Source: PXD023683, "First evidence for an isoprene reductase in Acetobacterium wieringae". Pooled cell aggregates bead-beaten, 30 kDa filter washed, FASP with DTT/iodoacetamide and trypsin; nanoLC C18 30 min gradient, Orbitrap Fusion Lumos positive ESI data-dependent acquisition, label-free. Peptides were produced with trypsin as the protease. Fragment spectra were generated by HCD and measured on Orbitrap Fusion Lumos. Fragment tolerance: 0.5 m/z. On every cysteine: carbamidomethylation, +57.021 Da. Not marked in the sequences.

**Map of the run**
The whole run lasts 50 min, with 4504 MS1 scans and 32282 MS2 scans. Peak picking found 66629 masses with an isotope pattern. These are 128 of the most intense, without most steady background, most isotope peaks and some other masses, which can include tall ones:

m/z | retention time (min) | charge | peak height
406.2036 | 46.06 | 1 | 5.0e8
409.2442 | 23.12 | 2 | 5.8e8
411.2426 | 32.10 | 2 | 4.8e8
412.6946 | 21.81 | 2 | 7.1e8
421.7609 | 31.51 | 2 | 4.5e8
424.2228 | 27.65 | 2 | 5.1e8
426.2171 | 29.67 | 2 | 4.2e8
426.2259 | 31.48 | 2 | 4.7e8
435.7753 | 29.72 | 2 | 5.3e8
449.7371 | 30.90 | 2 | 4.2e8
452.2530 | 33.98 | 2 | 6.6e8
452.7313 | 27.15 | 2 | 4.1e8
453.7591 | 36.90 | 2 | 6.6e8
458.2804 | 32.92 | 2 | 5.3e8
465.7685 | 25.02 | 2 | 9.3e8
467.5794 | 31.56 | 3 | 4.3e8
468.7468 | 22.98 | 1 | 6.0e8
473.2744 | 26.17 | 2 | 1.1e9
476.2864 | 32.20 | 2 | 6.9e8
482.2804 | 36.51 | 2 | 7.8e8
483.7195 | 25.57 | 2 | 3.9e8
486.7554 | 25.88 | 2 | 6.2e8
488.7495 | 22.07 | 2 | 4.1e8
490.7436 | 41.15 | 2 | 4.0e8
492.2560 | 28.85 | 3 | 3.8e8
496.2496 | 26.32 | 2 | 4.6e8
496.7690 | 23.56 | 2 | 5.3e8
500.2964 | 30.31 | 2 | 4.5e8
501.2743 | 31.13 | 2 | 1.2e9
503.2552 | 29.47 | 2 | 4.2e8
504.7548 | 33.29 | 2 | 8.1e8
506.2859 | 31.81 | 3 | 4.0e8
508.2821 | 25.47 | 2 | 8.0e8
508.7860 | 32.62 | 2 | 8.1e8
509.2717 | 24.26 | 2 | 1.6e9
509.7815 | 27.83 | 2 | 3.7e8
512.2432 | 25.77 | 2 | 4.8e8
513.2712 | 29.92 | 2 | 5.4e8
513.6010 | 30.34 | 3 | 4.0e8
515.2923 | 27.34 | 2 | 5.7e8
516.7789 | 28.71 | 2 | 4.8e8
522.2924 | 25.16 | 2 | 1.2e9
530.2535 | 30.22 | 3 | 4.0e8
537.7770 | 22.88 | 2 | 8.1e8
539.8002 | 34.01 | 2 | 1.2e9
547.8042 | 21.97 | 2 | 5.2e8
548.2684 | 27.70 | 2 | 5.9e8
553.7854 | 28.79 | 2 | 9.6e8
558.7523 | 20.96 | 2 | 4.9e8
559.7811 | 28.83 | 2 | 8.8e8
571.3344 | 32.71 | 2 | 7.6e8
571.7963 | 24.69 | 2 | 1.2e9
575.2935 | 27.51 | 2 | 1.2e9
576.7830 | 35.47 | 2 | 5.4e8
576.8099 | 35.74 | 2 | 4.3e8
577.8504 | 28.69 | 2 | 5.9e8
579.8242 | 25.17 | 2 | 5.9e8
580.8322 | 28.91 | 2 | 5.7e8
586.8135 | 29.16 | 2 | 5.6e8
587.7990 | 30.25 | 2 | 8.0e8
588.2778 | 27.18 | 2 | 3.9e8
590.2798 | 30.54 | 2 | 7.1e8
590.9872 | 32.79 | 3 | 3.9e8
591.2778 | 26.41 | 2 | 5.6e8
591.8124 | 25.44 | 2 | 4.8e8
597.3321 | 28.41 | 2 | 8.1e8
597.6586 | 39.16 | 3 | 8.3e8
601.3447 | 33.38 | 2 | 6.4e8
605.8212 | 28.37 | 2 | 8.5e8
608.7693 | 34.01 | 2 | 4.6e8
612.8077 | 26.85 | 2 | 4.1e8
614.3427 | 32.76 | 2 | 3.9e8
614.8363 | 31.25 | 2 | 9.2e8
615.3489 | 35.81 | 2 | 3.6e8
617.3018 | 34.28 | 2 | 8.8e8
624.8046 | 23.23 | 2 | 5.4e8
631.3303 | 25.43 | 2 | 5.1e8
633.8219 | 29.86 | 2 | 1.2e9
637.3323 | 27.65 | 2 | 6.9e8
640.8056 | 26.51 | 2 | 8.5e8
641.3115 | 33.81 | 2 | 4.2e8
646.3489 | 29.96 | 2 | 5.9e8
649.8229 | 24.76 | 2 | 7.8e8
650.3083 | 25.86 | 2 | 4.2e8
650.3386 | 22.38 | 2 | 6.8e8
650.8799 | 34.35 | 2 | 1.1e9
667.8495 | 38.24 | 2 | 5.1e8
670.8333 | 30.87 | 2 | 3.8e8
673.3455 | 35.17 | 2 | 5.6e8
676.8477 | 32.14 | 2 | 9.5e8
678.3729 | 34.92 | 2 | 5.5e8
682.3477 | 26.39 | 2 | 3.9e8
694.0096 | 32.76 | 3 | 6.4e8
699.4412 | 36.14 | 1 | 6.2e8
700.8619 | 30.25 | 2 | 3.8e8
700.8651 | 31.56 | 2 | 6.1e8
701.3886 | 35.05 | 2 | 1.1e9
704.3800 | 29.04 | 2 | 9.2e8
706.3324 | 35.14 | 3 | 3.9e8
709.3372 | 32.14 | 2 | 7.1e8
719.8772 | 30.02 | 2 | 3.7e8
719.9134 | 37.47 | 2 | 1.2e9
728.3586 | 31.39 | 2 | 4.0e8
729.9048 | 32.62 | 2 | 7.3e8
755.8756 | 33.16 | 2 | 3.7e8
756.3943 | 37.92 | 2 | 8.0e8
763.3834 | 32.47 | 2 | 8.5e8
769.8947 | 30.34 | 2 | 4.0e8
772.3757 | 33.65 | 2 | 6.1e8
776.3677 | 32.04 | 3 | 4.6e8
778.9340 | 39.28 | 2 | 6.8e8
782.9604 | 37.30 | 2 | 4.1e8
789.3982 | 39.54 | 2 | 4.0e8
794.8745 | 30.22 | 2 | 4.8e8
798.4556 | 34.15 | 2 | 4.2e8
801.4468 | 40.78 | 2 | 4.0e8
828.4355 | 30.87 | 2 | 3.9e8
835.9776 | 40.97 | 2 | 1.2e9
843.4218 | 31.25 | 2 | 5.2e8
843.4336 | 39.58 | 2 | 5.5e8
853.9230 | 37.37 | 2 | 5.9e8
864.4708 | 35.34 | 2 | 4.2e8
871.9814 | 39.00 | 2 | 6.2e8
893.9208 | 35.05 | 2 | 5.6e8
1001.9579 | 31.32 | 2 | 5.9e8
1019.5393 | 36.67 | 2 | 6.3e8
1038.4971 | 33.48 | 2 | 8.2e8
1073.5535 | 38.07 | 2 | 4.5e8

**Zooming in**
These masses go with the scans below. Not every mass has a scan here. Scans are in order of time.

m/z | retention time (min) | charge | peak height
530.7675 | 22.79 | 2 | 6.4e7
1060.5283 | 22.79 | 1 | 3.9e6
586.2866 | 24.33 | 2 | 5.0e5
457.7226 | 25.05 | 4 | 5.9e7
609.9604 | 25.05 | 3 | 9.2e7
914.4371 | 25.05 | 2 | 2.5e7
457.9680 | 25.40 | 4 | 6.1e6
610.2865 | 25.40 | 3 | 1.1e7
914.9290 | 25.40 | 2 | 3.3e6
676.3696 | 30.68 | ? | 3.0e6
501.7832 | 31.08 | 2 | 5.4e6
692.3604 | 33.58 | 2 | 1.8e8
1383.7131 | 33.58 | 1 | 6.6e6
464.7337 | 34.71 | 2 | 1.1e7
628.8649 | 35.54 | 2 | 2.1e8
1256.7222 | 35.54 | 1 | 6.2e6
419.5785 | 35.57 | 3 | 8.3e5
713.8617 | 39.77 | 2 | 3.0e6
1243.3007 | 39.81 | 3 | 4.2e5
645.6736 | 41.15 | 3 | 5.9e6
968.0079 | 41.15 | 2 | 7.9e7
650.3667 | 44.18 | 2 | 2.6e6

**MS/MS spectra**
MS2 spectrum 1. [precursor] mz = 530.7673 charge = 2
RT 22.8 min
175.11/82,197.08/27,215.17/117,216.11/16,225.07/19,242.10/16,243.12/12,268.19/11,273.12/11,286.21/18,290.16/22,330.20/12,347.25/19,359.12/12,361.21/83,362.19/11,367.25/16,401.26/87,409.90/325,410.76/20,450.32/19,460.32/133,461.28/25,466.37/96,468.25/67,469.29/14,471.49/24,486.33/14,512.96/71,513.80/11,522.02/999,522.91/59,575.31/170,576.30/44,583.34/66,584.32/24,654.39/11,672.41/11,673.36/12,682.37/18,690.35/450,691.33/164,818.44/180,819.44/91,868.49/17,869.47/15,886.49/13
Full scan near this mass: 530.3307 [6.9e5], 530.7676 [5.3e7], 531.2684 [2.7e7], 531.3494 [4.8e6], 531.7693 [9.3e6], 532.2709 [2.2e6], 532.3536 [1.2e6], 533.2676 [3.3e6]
Proposed peptide: ELKDDVADR
How sure: 0.99
Labelled peaks:
* 522.02 = p-H2O^2
* 690.35 = y6
* 409.90 = y7^2
* 818.44 = y7
* 575.31 = y5
* 691.33 = y6 M+1
* 460.32 = y4
* 215.17 = a2
* 466.37 = y8^2
* 819.44 = y7 M+1
* 361.21 = y3
* 175.11 = y1
* 468.25 = b4-H2O
* 583.34 = b5-H2O
* 576.30 = y5 M+1
* 461.28 = y4 M+1
* 290.16 = y2
* 486.33 = b4
* 886.49 = b8
* 362.19 = y3 M+1

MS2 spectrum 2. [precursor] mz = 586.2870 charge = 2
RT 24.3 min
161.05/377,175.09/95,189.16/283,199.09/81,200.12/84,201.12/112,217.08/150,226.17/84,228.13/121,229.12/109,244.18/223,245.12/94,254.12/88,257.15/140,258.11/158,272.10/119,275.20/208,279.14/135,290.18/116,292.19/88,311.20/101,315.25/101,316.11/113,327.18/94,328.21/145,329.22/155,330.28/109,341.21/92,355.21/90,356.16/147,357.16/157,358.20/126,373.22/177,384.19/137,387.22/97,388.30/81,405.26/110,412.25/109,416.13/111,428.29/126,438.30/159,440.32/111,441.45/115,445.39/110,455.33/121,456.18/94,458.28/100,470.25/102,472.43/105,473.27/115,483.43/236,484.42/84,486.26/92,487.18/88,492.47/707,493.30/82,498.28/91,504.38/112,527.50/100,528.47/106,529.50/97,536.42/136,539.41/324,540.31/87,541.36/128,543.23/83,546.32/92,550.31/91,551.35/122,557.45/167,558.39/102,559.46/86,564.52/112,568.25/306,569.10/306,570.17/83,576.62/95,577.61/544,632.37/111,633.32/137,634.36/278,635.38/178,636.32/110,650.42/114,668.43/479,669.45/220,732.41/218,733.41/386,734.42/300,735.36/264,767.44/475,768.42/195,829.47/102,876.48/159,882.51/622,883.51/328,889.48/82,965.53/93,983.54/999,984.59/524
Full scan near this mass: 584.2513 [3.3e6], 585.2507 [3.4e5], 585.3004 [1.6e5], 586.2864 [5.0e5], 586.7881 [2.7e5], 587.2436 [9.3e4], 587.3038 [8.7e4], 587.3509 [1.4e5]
Proposed peptide: GMTDVETYKK
How sure: 0.99
Labelled peaks:
* 983.54 = y8
* 492.47 = y8^2
* 882.51 = y7
* 577.61 = p-H2O^2
* 984.59 = y8 M+1
* 668.43 = y5
* 767.44 = y6
* 161.05 = a2
* 883.51 = y7 M+1
* 539.41 = y4
* 189.16 = b2
* 669.45 = y5 M+1
* 275.20 = y2
* 768.42 = y6 M+1
* 438.30 = y3
* 633.32 = b6
* 272.10 = b3-H2O
* 290.18 = b3
* 650.42 = y5-H2O
* 405.26 = b4
* 387.22 = b4-H2O
* 965.53 = y8-H2O
* 486.26 = b5-H2O
* 540.31 = y4 M+1

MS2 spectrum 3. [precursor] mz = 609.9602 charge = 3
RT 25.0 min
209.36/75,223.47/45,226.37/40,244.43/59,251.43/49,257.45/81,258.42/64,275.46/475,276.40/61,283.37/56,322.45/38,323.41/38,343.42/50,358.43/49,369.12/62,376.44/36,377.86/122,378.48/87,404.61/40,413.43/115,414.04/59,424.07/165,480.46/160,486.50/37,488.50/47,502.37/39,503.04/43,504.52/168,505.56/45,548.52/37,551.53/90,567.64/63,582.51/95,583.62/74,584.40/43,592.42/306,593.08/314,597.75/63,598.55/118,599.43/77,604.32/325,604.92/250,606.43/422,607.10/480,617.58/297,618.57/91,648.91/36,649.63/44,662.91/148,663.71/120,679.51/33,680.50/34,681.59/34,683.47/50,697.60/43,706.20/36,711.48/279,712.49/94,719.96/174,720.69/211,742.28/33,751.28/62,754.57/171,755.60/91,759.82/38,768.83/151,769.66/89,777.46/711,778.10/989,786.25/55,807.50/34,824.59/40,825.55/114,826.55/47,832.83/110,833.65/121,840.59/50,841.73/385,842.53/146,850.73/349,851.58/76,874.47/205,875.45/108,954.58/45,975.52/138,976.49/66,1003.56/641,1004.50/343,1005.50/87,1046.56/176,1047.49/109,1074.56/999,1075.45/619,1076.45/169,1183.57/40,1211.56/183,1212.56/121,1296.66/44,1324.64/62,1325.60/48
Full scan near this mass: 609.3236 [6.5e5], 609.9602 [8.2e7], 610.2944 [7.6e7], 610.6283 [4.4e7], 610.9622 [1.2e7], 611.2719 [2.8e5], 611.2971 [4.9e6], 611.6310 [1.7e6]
Proposed peptide: YFRDEYEAHINDKK
How sure: 0.99
Labelled peaks:
* 1074.56 = b8
* 777.46 = b12^2
* 1003.56 = b7
* 1075.45 = b8 M+1
* 275.46 = y2
* 606.43 = b9^2
* 841.73 = b13^2
* 1004.50 = b7 M+1
* 604.32 = p-H2O^3
* 617.58 = y5
* 711.48 = b5
* 874.47 = b6
* 1211.56 = b9
* 719.96 = b11^2
* 754.57 = y6
* 504.52 = y4
* 480.46 = b11^3
* 662.91 = b10^2
* 377.86 = y6^2
* 1212.56 = b9 M+1
* 413.43 = y7^2
* 825.55 = y7
* 875.45 = b6 M+1
* 582.51 = b4
* 712.49 = b5 M+1
* 618.57 = y5 M+1
* 755.60 = y6 M+1
* 1324.64 = b10
* 283.37 = a2
* 683.47 = a5
* 1325.60 = b10 M+1
* 826.55 = y7 M+1
* 505.56 = y4 M+1
* 954.58 = y8
* 502.37 = b7^2
* 486.50 = y4-H2O

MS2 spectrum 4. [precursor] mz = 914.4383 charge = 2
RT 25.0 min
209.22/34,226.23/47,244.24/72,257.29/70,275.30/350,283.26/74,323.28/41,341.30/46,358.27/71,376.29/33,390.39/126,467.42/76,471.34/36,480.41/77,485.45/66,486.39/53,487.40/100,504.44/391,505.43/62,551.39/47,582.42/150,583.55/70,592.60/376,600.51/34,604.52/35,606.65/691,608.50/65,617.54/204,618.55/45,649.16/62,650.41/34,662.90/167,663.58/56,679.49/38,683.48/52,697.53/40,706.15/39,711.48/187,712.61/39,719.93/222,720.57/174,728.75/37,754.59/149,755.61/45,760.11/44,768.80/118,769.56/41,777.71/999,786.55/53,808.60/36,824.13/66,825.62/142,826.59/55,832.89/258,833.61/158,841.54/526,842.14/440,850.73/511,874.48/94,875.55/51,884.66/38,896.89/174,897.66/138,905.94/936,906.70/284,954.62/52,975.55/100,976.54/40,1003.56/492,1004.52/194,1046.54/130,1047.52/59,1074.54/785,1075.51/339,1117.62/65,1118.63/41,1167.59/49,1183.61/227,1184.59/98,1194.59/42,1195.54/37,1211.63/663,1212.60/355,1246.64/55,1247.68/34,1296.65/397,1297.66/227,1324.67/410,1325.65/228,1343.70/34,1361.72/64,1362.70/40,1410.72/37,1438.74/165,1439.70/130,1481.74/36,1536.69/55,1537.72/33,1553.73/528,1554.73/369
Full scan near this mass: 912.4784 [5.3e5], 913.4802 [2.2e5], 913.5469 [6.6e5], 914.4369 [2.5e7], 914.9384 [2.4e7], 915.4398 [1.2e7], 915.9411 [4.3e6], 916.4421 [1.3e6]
The same neutral mass as scan 3, at another charge and at about the same time. Recurring here: that scan's b12^2, b13^2, y2, y4, y5, y6, y7 and y8.
Proposed peptide: YFRDEYEAHINDKK
How sure: 0.99
Labelled peaks:
* 777.71 = b12^2
* 1074.54 = b8
* 606.65 = b9^2
* 1211.63 = b9
* 1553.73 = b12
* 841.54 = b13^2
* 1003.56 = b7
* 1324.67 = b10
* 504.44 = y4
* 1554.73 = b12 M+1
* 1212.60 = b9 M+1
* 275.30 = y2
* 1075.51 = b8 M+1
* 1325.65 = b10 M+1
* 1183.61 = a9
* 719.93 = b11^2
* 617.54 = y5
* 1004.52 = b7 M+1
* 711.48 = b5
* 662.90 = b10^2
* 1438.74 = b11
* 582.42 = b4
* 754.59 = y6
* 825.62 = y7
* 1439.70 = b11 M+1
* 1046.54 = a8
* 390.39 = y3
* 487.40 = y4-NH3
* 975.55 = a7
* 874.48 = b6
* 467.42 = b3
* 283.26 = a2
* 257.29 = y2-H2O
* 583.55 = b4 M+1
* 1117.62 = y9
* 1361.72 = y11
* 505.43 = y4 M+1
* 826.59 = y7 M+1
* 1246.64 = y10
* 1536.69 = b12-NH3
* 954.62 = y8
* 683.48 = a5
* 875.55 = b6 M+1
* 755.61 = y6 M+1
* 618.55 = y5 M+1
* 1194.59 = b9-NH3
* 1118.63 = y9 M+1
* 1362.70 = y11 M+1
* 712.61 = b5 M+1
* 1410.72 = a11
* 1195.54 = b9-NH3 M+1
* 808.60 = y7-NH3
* 600.51 = y5-NH3
* 1247.68 = y10 M+1
* 1343.70 = y11-H2O
* 1537.72 = b12-NH3 M+1

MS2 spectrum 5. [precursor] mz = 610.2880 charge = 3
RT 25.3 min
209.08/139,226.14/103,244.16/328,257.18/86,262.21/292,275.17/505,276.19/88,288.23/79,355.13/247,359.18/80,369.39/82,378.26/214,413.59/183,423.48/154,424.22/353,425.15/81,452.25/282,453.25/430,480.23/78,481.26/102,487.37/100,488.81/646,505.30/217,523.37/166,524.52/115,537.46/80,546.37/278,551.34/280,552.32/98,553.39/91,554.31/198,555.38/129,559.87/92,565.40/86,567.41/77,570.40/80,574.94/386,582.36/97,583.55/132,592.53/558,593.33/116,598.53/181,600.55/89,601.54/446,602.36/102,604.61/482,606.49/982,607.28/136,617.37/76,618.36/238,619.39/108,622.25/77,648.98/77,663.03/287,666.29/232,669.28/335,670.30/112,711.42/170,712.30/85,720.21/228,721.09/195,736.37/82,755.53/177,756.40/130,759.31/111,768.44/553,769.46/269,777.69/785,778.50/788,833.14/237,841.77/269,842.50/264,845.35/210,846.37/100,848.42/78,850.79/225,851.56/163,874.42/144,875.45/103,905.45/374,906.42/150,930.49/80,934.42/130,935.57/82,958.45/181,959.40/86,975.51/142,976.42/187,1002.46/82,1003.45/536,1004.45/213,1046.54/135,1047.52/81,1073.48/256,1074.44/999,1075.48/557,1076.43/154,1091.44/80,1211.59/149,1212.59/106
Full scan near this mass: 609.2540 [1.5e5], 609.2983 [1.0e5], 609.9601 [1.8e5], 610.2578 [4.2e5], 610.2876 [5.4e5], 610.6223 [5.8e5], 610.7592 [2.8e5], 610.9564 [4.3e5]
Compared with scan 4, this peptide measures about 0.98 Da heavier. Shared peaks include scan 4's b6, b7, b8, b9, b9^2, b10^2, b12^2 and y2.
Proposed peptide: YFRDEYEAHIN(deam)DKK
How sure: 0.95
Labelled peaks:
* 1074.44 = b8
* 606.49 = b9^2
* 777.69 = b12^2
* 1075.48 = b8 M+1
* 1003.45 = b7
* 275.17 = y2
* 604.61 = p-H2O^3
* 663.03 = b10^2
* 618.36 = y5
* 505.30 = y4
* 1004.45 = b7 M+1
* 755.53 = y6
* 711.42 = b5 or b11-H2O^2
* 1211.59 = b9
* 874.42 = b6
* 619.39 = y5 M+1
* 1212.59 = b9 M+1
* 875.45 = b6 M+1
* 582.36 = b4
* 559.87 = y9^2
* 257.18 = y2-H2O

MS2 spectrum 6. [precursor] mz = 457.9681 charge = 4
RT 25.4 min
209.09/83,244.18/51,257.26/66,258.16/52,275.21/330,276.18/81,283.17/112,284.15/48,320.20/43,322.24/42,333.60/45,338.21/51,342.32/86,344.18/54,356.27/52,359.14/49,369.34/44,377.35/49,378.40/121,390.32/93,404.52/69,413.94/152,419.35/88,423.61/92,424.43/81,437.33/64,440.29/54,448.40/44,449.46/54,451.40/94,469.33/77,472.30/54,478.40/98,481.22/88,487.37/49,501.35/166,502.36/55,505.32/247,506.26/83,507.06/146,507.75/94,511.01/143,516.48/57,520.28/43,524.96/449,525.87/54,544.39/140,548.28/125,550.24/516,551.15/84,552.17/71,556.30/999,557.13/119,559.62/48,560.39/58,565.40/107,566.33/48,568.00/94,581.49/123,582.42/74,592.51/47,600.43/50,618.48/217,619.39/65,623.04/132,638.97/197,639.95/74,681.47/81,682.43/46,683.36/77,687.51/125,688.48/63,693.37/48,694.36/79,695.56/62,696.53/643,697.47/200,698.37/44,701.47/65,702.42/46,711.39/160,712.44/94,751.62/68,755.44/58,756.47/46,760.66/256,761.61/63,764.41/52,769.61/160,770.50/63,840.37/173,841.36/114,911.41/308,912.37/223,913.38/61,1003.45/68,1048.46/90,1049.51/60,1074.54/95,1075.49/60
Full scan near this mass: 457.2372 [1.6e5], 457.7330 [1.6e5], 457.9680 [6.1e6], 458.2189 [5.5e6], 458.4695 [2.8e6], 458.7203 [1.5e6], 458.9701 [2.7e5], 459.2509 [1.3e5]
The same neutral mass as scan 5, at another charge and at about the same time. Shared peaks include that scan's b7, b8, y2, y4, y5 and y6.
Proposed peptide: YFRDEYEAHIN(deam)DKK
How sure: 0.98
Labelled peaks:
* 556.30 = y13^3
* 275.21 = y2
* 505.32 = y4
* 618.48 = y5
* 711.39 = b5
* 413.94 = y7^2
* 378.40 = y6^2
* 283.17 = a2
* 478.40 = y8^2
* 1074.54 = b8
* 712.44 = b5 M+1
* 390.32 = y3
* 506.26 = y4 M+1
* 694.36 = b5-NH3
* 1003.45 = b7
* 257.26 = y2-H2O
* 619.39 = y5 M+1
* 1075.49 = b8 M+1
* 755.44 = y6
* 600.43 = y5-H2O
* 693.37 = b5-H2O

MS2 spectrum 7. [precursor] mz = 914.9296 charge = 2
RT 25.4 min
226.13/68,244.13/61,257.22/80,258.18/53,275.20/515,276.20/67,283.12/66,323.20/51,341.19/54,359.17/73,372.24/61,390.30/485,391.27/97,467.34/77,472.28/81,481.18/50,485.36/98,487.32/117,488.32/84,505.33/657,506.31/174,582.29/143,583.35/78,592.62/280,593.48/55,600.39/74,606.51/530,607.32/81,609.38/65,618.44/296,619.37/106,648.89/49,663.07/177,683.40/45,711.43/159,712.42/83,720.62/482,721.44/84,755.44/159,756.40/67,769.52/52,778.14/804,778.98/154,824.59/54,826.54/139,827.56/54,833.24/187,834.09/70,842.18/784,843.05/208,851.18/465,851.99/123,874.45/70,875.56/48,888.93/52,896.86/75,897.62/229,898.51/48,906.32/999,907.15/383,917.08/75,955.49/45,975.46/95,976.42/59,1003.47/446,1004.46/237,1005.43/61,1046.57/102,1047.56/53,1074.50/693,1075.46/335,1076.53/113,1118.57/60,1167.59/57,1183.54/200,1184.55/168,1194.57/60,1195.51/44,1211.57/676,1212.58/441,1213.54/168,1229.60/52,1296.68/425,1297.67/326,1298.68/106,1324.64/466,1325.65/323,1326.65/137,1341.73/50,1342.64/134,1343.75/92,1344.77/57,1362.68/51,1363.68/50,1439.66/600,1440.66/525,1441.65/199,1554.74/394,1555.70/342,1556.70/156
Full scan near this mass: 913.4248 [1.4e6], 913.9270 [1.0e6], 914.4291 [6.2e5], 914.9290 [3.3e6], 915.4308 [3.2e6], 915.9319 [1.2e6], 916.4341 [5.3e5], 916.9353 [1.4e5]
The same neutral mass as scan 6, in a different charge state and at about the same time. Shared peaks include scan 6's b5, b7, b8, y2, y3, y4, y5 and y6.
Proposed peptide: YFRDEYEAHIN(deam)DKK
How sure: 0.99
Labelled peaks:
* 906.32 = p-H2O^2
* 778.14 = b12^2
* 842.18 = b13^2
* 1074.50 = b8
* 1211.57 = b9
* 505.33 = y4
* 1439.66 = b11
* 606.51 = b9^2
* 1440.66 = b11 M+1
* 275.20 = y2
* 390.30 = y3
* 720.62 = b11^2
* 1324.64 = b10
* 1003.47 = b7
* 1212.58 = b9 M+1
* 1554.74 = b12
* 1555.70 = b12 M+1
* 1075.46 = b8 M+1
* 1325.65 = b10 M+1
* 618.44 = y5
* 1004.46 = b7 M+1
* 1183.54 = a9
* 663.07 = b10^2
* 506.31 = y4 M+1
* 755.44 = y6
* 711.43 = b5
* 582.29 = b4
* 826.54 = y7
* 487.32 = y4-H2O
* 619.37 = y5 M+1
* 391.27 = y3 M+1
* 975.46 = a7
* 712.42 = b5 M+1
* 257.22 = y2-H2O
* 467.34 = b3
* 600.39 = y5-H2O
* 874.45 = b6
* 756.40 = y6 M+1
* 283.12 = a2
* 372.24 = y3-H2O
* 1118.57 = y9
* 1194.57 = b9-NH3
* 827.56 = y7 M+1
* 1229.60 = y10-H2O
* 1362.68 = y11
* 1363.68 = y11 M+1
* 875.56 = b6 M+1
* 683.40 = a5
* 955.49 = y8
* 1195.51 = b9-NH3 M+1

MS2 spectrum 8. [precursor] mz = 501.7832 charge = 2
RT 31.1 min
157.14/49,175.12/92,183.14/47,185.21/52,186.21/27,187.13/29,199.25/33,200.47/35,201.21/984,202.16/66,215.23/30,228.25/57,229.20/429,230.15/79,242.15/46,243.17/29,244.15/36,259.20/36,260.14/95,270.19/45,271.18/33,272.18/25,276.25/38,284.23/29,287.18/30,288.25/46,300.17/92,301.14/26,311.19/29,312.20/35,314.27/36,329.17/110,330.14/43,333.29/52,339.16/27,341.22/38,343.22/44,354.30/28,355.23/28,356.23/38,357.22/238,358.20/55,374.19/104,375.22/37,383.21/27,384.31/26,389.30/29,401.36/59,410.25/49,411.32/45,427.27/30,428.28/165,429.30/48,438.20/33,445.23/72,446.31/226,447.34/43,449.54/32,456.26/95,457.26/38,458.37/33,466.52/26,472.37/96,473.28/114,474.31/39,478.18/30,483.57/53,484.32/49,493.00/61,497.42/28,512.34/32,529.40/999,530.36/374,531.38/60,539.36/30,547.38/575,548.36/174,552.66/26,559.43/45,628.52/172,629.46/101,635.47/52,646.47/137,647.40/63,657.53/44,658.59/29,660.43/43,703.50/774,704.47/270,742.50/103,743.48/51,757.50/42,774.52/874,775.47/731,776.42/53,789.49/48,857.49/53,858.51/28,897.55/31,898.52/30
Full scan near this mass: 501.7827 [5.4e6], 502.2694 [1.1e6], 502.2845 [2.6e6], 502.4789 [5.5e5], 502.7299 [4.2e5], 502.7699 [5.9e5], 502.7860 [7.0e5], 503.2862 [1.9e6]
Proposed peptide: DLAGVTGITR
How sure: 0.99
Labelled peaks:
* 201.21 = a2
* 774.52 = y8
* 703.50 = y7
* 547.38 = y5
* 229.20 = b2
* 704.47 = y7 M+1
* 357.22 = b4
* 446.31 = y4
* 548.36 = y5 M+1
* 628.52 = y6-H2O
* 428.28 = y4-H2O or a5
* 646.47 = y6
* 329.17 = a4
* 456.26 = b5
* 175.12 = y1
* 300.17 = b3
* 647.40 = y6 M+1
* 358.20 = b4 M+1
* 157.14 = y1-H2O
* 447.34 = y4 M+1
* 757.50 = y8-NH3
* 276.25 = y2
* 457.26 = b5 M+1
* 259.20 = y2-NH3
* 539.36 = b6-H2O
* 389.30 = y3
* 339.16 = b4-H2O

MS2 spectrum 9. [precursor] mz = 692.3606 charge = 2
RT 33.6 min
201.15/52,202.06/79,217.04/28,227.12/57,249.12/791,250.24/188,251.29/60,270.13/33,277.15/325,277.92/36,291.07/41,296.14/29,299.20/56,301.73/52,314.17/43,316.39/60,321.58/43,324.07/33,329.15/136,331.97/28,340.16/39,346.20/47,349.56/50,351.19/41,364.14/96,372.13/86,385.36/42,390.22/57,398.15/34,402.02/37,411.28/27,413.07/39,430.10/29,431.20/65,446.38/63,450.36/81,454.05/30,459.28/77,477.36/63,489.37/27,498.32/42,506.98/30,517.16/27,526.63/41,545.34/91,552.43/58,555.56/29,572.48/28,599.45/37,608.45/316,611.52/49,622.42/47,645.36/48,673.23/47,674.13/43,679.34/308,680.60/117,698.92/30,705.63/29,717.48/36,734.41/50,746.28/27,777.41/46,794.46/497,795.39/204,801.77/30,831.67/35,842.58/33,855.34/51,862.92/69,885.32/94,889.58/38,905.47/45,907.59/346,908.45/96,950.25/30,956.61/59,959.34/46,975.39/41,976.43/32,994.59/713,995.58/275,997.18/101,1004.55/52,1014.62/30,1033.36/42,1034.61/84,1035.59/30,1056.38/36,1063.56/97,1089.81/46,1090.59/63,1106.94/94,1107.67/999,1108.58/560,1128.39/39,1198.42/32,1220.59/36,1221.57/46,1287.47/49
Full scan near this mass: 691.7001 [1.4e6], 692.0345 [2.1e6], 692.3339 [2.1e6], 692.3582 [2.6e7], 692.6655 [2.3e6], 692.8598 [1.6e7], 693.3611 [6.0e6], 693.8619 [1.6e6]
Proposed peptide: YILSLDAGTTSSR
How sure: 0.99
Labelled peaks:
* 1107.67 = y11
* 249.12 = a2
* 994.59 = y10
* 1108.58 = y11 M+1
* 794.46 = y8
* 907.59 = y9
* 277.15 = b2
* 608.45 = y6
* 679.34 = y7
* 995.58 = y10 M+1
* 795.39 = y8 M+1
* 908.45 = y9 M+1
* 545.34 = y11-H2O^2
* 450.36 = y4
* 459.28 = b4-H2O
* 477.36 = b4
* 1090.59 = y11-NH3
* 777.41 = y8-NH3
* 889.58 = y9-H2O
* 705.63 = b6
* 572.48 = b5-H2O

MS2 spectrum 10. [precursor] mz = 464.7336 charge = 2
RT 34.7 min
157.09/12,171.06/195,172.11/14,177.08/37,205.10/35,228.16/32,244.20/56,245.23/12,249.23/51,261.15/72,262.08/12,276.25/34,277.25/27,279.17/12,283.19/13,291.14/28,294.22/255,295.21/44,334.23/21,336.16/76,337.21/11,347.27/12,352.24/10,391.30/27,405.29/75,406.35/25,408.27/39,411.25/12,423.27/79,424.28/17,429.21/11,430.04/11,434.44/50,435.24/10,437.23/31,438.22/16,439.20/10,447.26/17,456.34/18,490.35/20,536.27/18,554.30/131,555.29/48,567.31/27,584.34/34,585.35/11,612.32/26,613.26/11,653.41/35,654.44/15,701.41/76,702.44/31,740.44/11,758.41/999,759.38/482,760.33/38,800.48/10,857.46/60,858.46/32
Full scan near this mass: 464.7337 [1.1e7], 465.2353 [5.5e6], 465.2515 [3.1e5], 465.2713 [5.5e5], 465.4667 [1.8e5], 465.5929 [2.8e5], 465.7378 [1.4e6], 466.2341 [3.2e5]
Proposed peptide: AVGFMEFK
How sure: 0.95
Labelled peaks:
* 758.41 = y6
* 759.38 = y6 M+1
* 294.22 = y2
* 171.06 = b2
* 554.30 = y4
* 423.27 = y3
* 701.41 = y5
* 405.29 = y3-H2O
* 857.46 = y7
* 555.29 = y4 M+1
* 276.25 = y2-H2O
* 228.16 = b3
* 858.46 = y7 M+1
* 702.44 = y5 M+1
* 406.35 = y3-H2O M+1
* 424.28 = y3 M+1

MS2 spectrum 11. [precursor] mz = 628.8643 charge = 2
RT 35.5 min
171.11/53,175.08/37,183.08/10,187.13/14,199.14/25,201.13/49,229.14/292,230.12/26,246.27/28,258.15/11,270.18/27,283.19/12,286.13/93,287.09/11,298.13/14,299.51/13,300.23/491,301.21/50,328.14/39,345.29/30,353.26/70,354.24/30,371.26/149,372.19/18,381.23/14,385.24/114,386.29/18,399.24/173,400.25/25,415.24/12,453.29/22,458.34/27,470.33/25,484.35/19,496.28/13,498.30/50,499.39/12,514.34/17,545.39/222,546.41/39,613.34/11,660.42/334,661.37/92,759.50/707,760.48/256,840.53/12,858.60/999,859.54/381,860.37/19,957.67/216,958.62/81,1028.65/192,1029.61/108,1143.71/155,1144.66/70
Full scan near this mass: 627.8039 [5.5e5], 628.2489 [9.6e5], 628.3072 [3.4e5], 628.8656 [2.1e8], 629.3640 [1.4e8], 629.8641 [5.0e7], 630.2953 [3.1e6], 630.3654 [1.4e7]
Proposed peptide: IDAVVVDSIVAR
How sure: 0.99
Labelled peaks:
* 858.60 = y8
* 759.50 = y7
* 300.23 = b3
* 859.54 = y8 M+1
* 660.42 = y6
* 229.14 = b2
* 760.48 = y7 M+1
* 545.39 = y5
* 957.67 = y9
* 1028.65 = y10
* 399.24 = b4
* 1143.71 = y11
* 371.26 = a4
* 1029.61 = y10 M+1
* 661.37 = y6 M+1
* 958.62 = y9 M+1
* 1144.66 = y11 M+1
* 498.30 = b5
* 201.13 = a2
* 546.41 = y5 M+1
* 175.08 = y1
* 345.29 = y3
* 246.27 = y2
* 458.34 = y4
* 470.33 = a5
* 400.25 = b4 M+1
* 381.23 = b4-H2O
* 499.39 = b5 M+1
* 840.53 = y8-H2O

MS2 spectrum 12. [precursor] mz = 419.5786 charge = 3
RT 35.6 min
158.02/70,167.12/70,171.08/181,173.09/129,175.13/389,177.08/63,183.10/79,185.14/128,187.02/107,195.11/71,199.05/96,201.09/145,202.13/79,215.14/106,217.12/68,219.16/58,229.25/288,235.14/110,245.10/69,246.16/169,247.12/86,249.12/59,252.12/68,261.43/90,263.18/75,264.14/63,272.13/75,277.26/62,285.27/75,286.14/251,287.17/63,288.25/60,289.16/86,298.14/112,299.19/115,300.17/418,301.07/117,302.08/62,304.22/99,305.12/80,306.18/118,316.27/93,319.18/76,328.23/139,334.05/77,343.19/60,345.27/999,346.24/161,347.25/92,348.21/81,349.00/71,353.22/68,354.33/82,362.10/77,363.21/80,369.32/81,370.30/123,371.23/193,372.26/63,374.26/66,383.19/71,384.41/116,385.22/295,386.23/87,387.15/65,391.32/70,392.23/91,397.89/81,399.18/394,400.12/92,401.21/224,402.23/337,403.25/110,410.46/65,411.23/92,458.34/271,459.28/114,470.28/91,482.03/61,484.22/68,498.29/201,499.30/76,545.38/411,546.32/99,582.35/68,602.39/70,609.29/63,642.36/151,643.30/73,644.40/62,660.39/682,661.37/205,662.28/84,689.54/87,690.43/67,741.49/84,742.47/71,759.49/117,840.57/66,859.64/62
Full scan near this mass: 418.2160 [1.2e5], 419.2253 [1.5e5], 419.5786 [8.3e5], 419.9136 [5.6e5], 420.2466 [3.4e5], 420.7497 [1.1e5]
The same neutral mass as scan 11, in a different charge state and at about the same time. Shared peaks include scan 11's b5, y1, y2, y3, y4, y5, y6 and y7.
Proposed peptide: IDAVVVDSIVAR
How sure: 0.99
Labelled peaks:
* 345.27 = y3
* 660.39 = y6
* 300.17 = b3
* 545.38 = y5
* 399.18 = b4
* 175.13 = y1
* 458.34 = y4
* 661.37 = y6 M+1
* 498.29 = b5
* 371.23 = a4 or y7-H2O^2
* 246.16 = y2
* 328.23 = y3-NH3
* 173.09 = y3^2
* 759.49 = y7
* 299.19 = b6^2
* 459.28 = y4 M+1
* 546.32 = y5 M+1
* 400.12 = b4 M+1
* 470.28 = a5 or y9-H2O^2
* 499.30 = b5 M+1
* 272.13 = a3

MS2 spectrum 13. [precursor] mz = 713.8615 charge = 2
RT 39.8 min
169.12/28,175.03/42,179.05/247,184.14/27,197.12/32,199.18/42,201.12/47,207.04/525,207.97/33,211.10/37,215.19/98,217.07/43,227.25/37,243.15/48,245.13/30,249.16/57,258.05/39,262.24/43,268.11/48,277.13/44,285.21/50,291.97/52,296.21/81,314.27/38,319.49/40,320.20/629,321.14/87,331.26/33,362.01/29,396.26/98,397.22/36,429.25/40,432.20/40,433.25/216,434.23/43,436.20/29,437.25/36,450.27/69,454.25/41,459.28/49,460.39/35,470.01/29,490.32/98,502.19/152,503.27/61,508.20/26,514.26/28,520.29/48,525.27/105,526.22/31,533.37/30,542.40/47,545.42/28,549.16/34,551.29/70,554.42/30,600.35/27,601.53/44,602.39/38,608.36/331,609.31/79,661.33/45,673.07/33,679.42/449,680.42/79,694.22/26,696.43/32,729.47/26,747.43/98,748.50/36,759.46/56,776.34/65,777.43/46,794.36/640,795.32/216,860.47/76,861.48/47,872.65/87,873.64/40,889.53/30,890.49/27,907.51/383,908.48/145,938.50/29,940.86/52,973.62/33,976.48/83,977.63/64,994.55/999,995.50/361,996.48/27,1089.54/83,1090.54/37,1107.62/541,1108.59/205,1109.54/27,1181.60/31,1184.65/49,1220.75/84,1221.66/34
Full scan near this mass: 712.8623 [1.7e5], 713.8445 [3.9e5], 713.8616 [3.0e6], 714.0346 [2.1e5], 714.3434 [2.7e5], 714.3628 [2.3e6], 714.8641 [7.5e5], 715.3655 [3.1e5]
Compared with scan 9, this peptide measures about 43.00 Da heavier. Recurring here: scan 9's y4, y6, y7, y8, y9, y10 and y11. Shifted by that mass: scan 9's b2 to 320.20, b4 to 520.29.
Proposed peptide: (carb)-YILSLDAGTTSSR
How sure: 0.85
Labelled peaks:
* 994.55 = y10
* 794.36 = y8
* 320.20 = b2
* 1107.62 = y11
* 207.04 = b1
* 679.42 = y7
* 907.51 = y9
* 995.50 = y10 M+1
* 608.36 = y6
* 179.05 = a1
* 795.32 = y8 M+1
* 433.25 = b3
* 1108.59 = y11 M+1
* 502.19 = b4-H2O
* 908.48 = y9 M+1
* 1220.75 = y12
* 976.48 = y10-H2O
* 1089.54 = y11-H2O
* 609.31 = y6 M+1
* 680.42 = y7 M+1
* 551.29 = y5
* 450.27 = y4
* 503.27 = b4-H2O M+1
* 520.29 = b4
* 661.33 = y7-H2O
* 262.24 = y2
* 434.23 = b3 M+1
* 1221.66 = y12 M+1
* 533.37 = y5-H2O
* 889.53 = y9-H2O
* 245.13 = y2-NH3

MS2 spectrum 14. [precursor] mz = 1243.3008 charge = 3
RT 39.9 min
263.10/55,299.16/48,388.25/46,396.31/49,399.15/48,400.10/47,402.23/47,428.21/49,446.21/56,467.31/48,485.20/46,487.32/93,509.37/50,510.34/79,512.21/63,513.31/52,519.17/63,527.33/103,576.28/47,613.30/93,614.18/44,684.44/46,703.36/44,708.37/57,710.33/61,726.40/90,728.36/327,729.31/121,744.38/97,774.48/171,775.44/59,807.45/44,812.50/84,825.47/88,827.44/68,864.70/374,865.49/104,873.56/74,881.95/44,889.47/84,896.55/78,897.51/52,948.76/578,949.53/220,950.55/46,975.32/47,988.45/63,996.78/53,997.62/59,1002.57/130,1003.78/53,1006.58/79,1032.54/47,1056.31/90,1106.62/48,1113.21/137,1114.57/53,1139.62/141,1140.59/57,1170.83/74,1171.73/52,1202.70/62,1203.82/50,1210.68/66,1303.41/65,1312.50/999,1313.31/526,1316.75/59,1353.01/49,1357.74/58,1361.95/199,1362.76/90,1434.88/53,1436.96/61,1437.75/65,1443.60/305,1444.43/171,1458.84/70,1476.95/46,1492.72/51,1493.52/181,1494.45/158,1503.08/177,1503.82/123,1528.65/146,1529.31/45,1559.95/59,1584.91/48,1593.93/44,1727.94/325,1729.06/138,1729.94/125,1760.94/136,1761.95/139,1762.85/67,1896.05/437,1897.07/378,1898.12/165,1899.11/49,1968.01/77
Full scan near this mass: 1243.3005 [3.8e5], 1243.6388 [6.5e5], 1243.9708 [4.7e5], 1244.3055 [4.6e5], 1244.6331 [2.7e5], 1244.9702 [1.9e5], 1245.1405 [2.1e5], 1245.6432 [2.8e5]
Proposed peptide: GSITSVQAVYVPADDLTDPAPATTFAHLDATTVLNR
How sure: 0.99
Labelled peaks:
* 1312.50 = y25^2
* 948.76 = y18^2
* 1896.05 = y18
* 1897.07 = y18 M+1
* 864.70 = y16^2
* 1727.94 = y16
* 1443.60 = y27^2
* 1361.95 = y26^2
* 774.48 = y7
* 1528.65 = y29^2
* 1139.62 = y10
* 1729.06 = y16 M+1
* 1113.21 = y21^2
* 1002.57 = y9
* 1503.82 = b15
* 527.33 = b6-H2O
* 744.38 = b8
* 726.40 = b8-H2O
* 825.47 = b9-H2O
* 889.47 = y8
* 1006.58 = b10
* 1170.83 = y22^2
* 1458.84 = y13
* 1210.68 = y11
* 988.45 = b10-H2O
* 1202.70 = b12
* 1559.95 = y14
* 775.44 = y7 M+1
* 1357.74 = y12
* 1140.59 = y10 M+1
* 446.21 = b5
* 1492.72 = y28^2
* 1203.82 = b12 M+1
* 428.21 = b5-H2O
* 402.23 = y3
* 703.36 = y6

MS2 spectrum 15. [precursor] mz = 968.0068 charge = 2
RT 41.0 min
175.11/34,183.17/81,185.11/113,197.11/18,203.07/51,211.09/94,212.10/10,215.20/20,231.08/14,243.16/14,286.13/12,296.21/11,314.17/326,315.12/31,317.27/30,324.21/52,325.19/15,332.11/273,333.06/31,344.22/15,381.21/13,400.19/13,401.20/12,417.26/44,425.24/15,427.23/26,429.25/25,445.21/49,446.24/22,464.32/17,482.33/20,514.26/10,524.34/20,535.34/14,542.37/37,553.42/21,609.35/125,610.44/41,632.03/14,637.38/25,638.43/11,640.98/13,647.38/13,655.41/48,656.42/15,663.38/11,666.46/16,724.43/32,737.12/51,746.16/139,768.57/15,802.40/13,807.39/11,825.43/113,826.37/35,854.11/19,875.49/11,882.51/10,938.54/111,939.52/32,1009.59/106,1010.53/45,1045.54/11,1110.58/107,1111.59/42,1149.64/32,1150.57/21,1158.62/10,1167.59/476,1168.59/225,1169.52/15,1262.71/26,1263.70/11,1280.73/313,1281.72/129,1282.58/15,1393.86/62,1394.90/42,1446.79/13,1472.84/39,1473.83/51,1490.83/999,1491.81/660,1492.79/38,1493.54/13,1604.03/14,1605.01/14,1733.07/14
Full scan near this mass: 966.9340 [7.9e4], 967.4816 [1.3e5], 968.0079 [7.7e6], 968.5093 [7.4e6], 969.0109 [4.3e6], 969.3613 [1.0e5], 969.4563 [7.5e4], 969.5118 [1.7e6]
Proposed peptide: TTEIPILGTAITDYEAAR
How sure: 0.99
Labelled peaks:
* 1490.83 = y14
* 1491.81 = y14 M+1
* 1167.59 = y11
* 314.17 = b3-H2O
* 1280.73 = y12
* 332.11 = b3
* 1168.59 = y11 M+1
* 746.16 = y14^2
* 1281.72 = y12 M+1
* 609.35 = y5
* 185.11 = b2-H2O
* 825.43 = y7 or b8
* 938.54 = y8
* 1110.58 = y10
* 1009.59 = y9
* 1393.86 = y13
* 737.12 = y14-H2O^2
* 1473.83 = y14-NH3
* 203.07 = b2
* 445.21 = b4
* 655.41 = b6
* 1010.53 = y9 M+1
* 417.26 = a4
* 1111.59 = y10 M+1
* 1394.90 = y13 M+1
* 610.44 = y5 M+1
* 1472.84 = y14-H2O
* 542.37 = b5
* 939.52 = y8 M+1
* 724.43 = y6
* 1149.64 = y11-H2O
* 317.27 = y3
* 1262.71 = y12-H2O
* 427.23 = b4-H2O
* 637.38 = b6-H2O
* 429.25 = y4-NH3
* 446.24 = y4
* 524.34 = b5-H2O
* 656.42 = b6 M+1
* 638.43 = b6-H2O M+1

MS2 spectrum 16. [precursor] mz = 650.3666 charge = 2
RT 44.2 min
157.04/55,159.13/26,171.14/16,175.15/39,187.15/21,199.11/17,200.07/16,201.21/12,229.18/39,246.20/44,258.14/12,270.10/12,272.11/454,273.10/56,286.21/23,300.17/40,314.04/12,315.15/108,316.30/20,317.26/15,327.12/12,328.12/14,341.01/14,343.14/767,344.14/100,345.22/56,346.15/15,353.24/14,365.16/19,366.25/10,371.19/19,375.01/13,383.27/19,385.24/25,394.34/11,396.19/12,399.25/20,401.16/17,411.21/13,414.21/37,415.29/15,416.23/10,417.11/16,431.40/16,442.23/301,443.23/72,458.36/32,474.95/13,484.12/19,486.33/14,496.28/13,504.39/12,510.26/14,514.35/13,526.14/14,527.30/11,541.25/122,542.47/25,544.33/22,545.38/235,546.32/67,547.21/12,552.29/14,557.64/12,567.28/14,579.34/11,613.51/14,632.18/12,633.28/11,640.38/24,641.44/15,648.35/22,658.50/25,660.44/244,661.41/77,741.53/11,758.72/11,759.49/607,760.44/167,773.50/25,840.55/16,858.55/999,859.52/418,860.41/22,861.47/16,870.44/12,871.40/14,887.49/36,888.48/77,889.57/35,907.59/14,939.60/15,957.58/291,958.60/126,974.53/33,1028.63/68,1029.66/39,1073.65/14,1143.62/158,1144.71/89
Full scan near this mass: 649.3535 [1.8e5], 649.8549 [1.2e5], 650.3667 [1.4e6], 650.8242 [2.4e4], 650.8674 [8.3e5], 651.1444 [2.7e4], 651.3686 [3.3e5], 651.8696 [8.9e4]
Against scan 11, the neutral mass is about 43.00 Da heavier. Recurring here: that scan's y4, y5, y6, y7, y8, y9, y10 and y11. Shifted by that mass: scan 11's b2 to 272.11, b3 to 343.14, b4 to 442.23, b5 to 541.25.
Proposed peptide: (carb)-IDAVVVDSIVAR
How sure: 0.90
Labelled peaks:
* 858.55 = y8
* 343.14 = b3
* 759.49 = y7
* 272.11 = b2
* 859.52 = y8 M+1
* 442.23 = b4
* 957.58 = y9
* 660.44 = y6
* 545.38 = y5
* 760.44 = y7 M+1
* 1143.62 = y11
* 958.60 = y9 M+1
* 541.25 = b5
* 315.15 = a3
* 1144.71 = y11 M+1
* 661.41 = y6 M+1
* 443.23 = b4 M+1
* 1028.63 = y10
* 546.32 = y5 M+1
* 345.22 = y3
* 246.20 = y2
* 229.18 = y2-NH3
* 175.15 = y1
* 1029.66 = y10 M+1
* 414.21 = a4
* 458.36 = y4
* 640.38 = b6

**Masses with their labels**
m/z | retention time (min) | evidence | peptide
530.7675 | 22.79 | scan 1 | ELKDDVADR
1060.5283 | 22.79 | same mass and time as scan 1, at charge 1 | ELKDDVADR
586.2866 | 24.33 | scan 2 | GMTDVETYKK
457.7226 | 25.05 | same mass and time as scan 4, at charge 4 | YFRDEYEAHINDKK
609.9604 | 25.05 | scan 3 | YFRDEYEAHINDKK
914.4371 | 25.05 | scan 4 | YFRDEYEAHINDKK
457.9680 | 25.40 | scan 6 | YFRDEYEAHIN(deam)DKK
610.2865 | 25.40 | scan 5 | YFRDEYEAHIN(deam)DKK
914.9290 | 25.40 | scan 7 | YFRDEYEAHIN(deam)DKK
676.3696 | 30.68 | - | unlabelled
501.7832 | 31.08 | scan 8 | DLAGVTGITR
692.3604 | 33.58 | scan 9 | YILSLDAGTTSSR
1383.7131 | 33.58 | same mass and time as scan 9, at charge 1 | YILSLDAGTTSSR
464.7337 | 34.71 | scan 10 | AVGFMEFK
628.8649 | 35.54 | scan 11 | IDAVVVDSIVAR
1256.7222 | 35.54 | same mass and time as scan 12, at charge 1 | IDAVVVDSIVAR
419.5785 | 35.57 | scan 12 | IDAVVVDSIVAR
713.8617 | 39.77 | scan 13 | (carb)-YILSLDAGTTSSR
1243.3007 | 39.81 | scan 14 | GSITSVQAVYVPADDLTDPAPATTFAHLDATTVLNR
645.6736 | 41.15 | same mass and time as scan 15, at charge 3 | TTEIPILGTAITDYEAAR
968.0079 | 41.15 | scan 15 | TTEIPILGTAITDYEAAR
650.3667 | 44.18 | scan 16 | (carb)-IDAVVVDSIVAR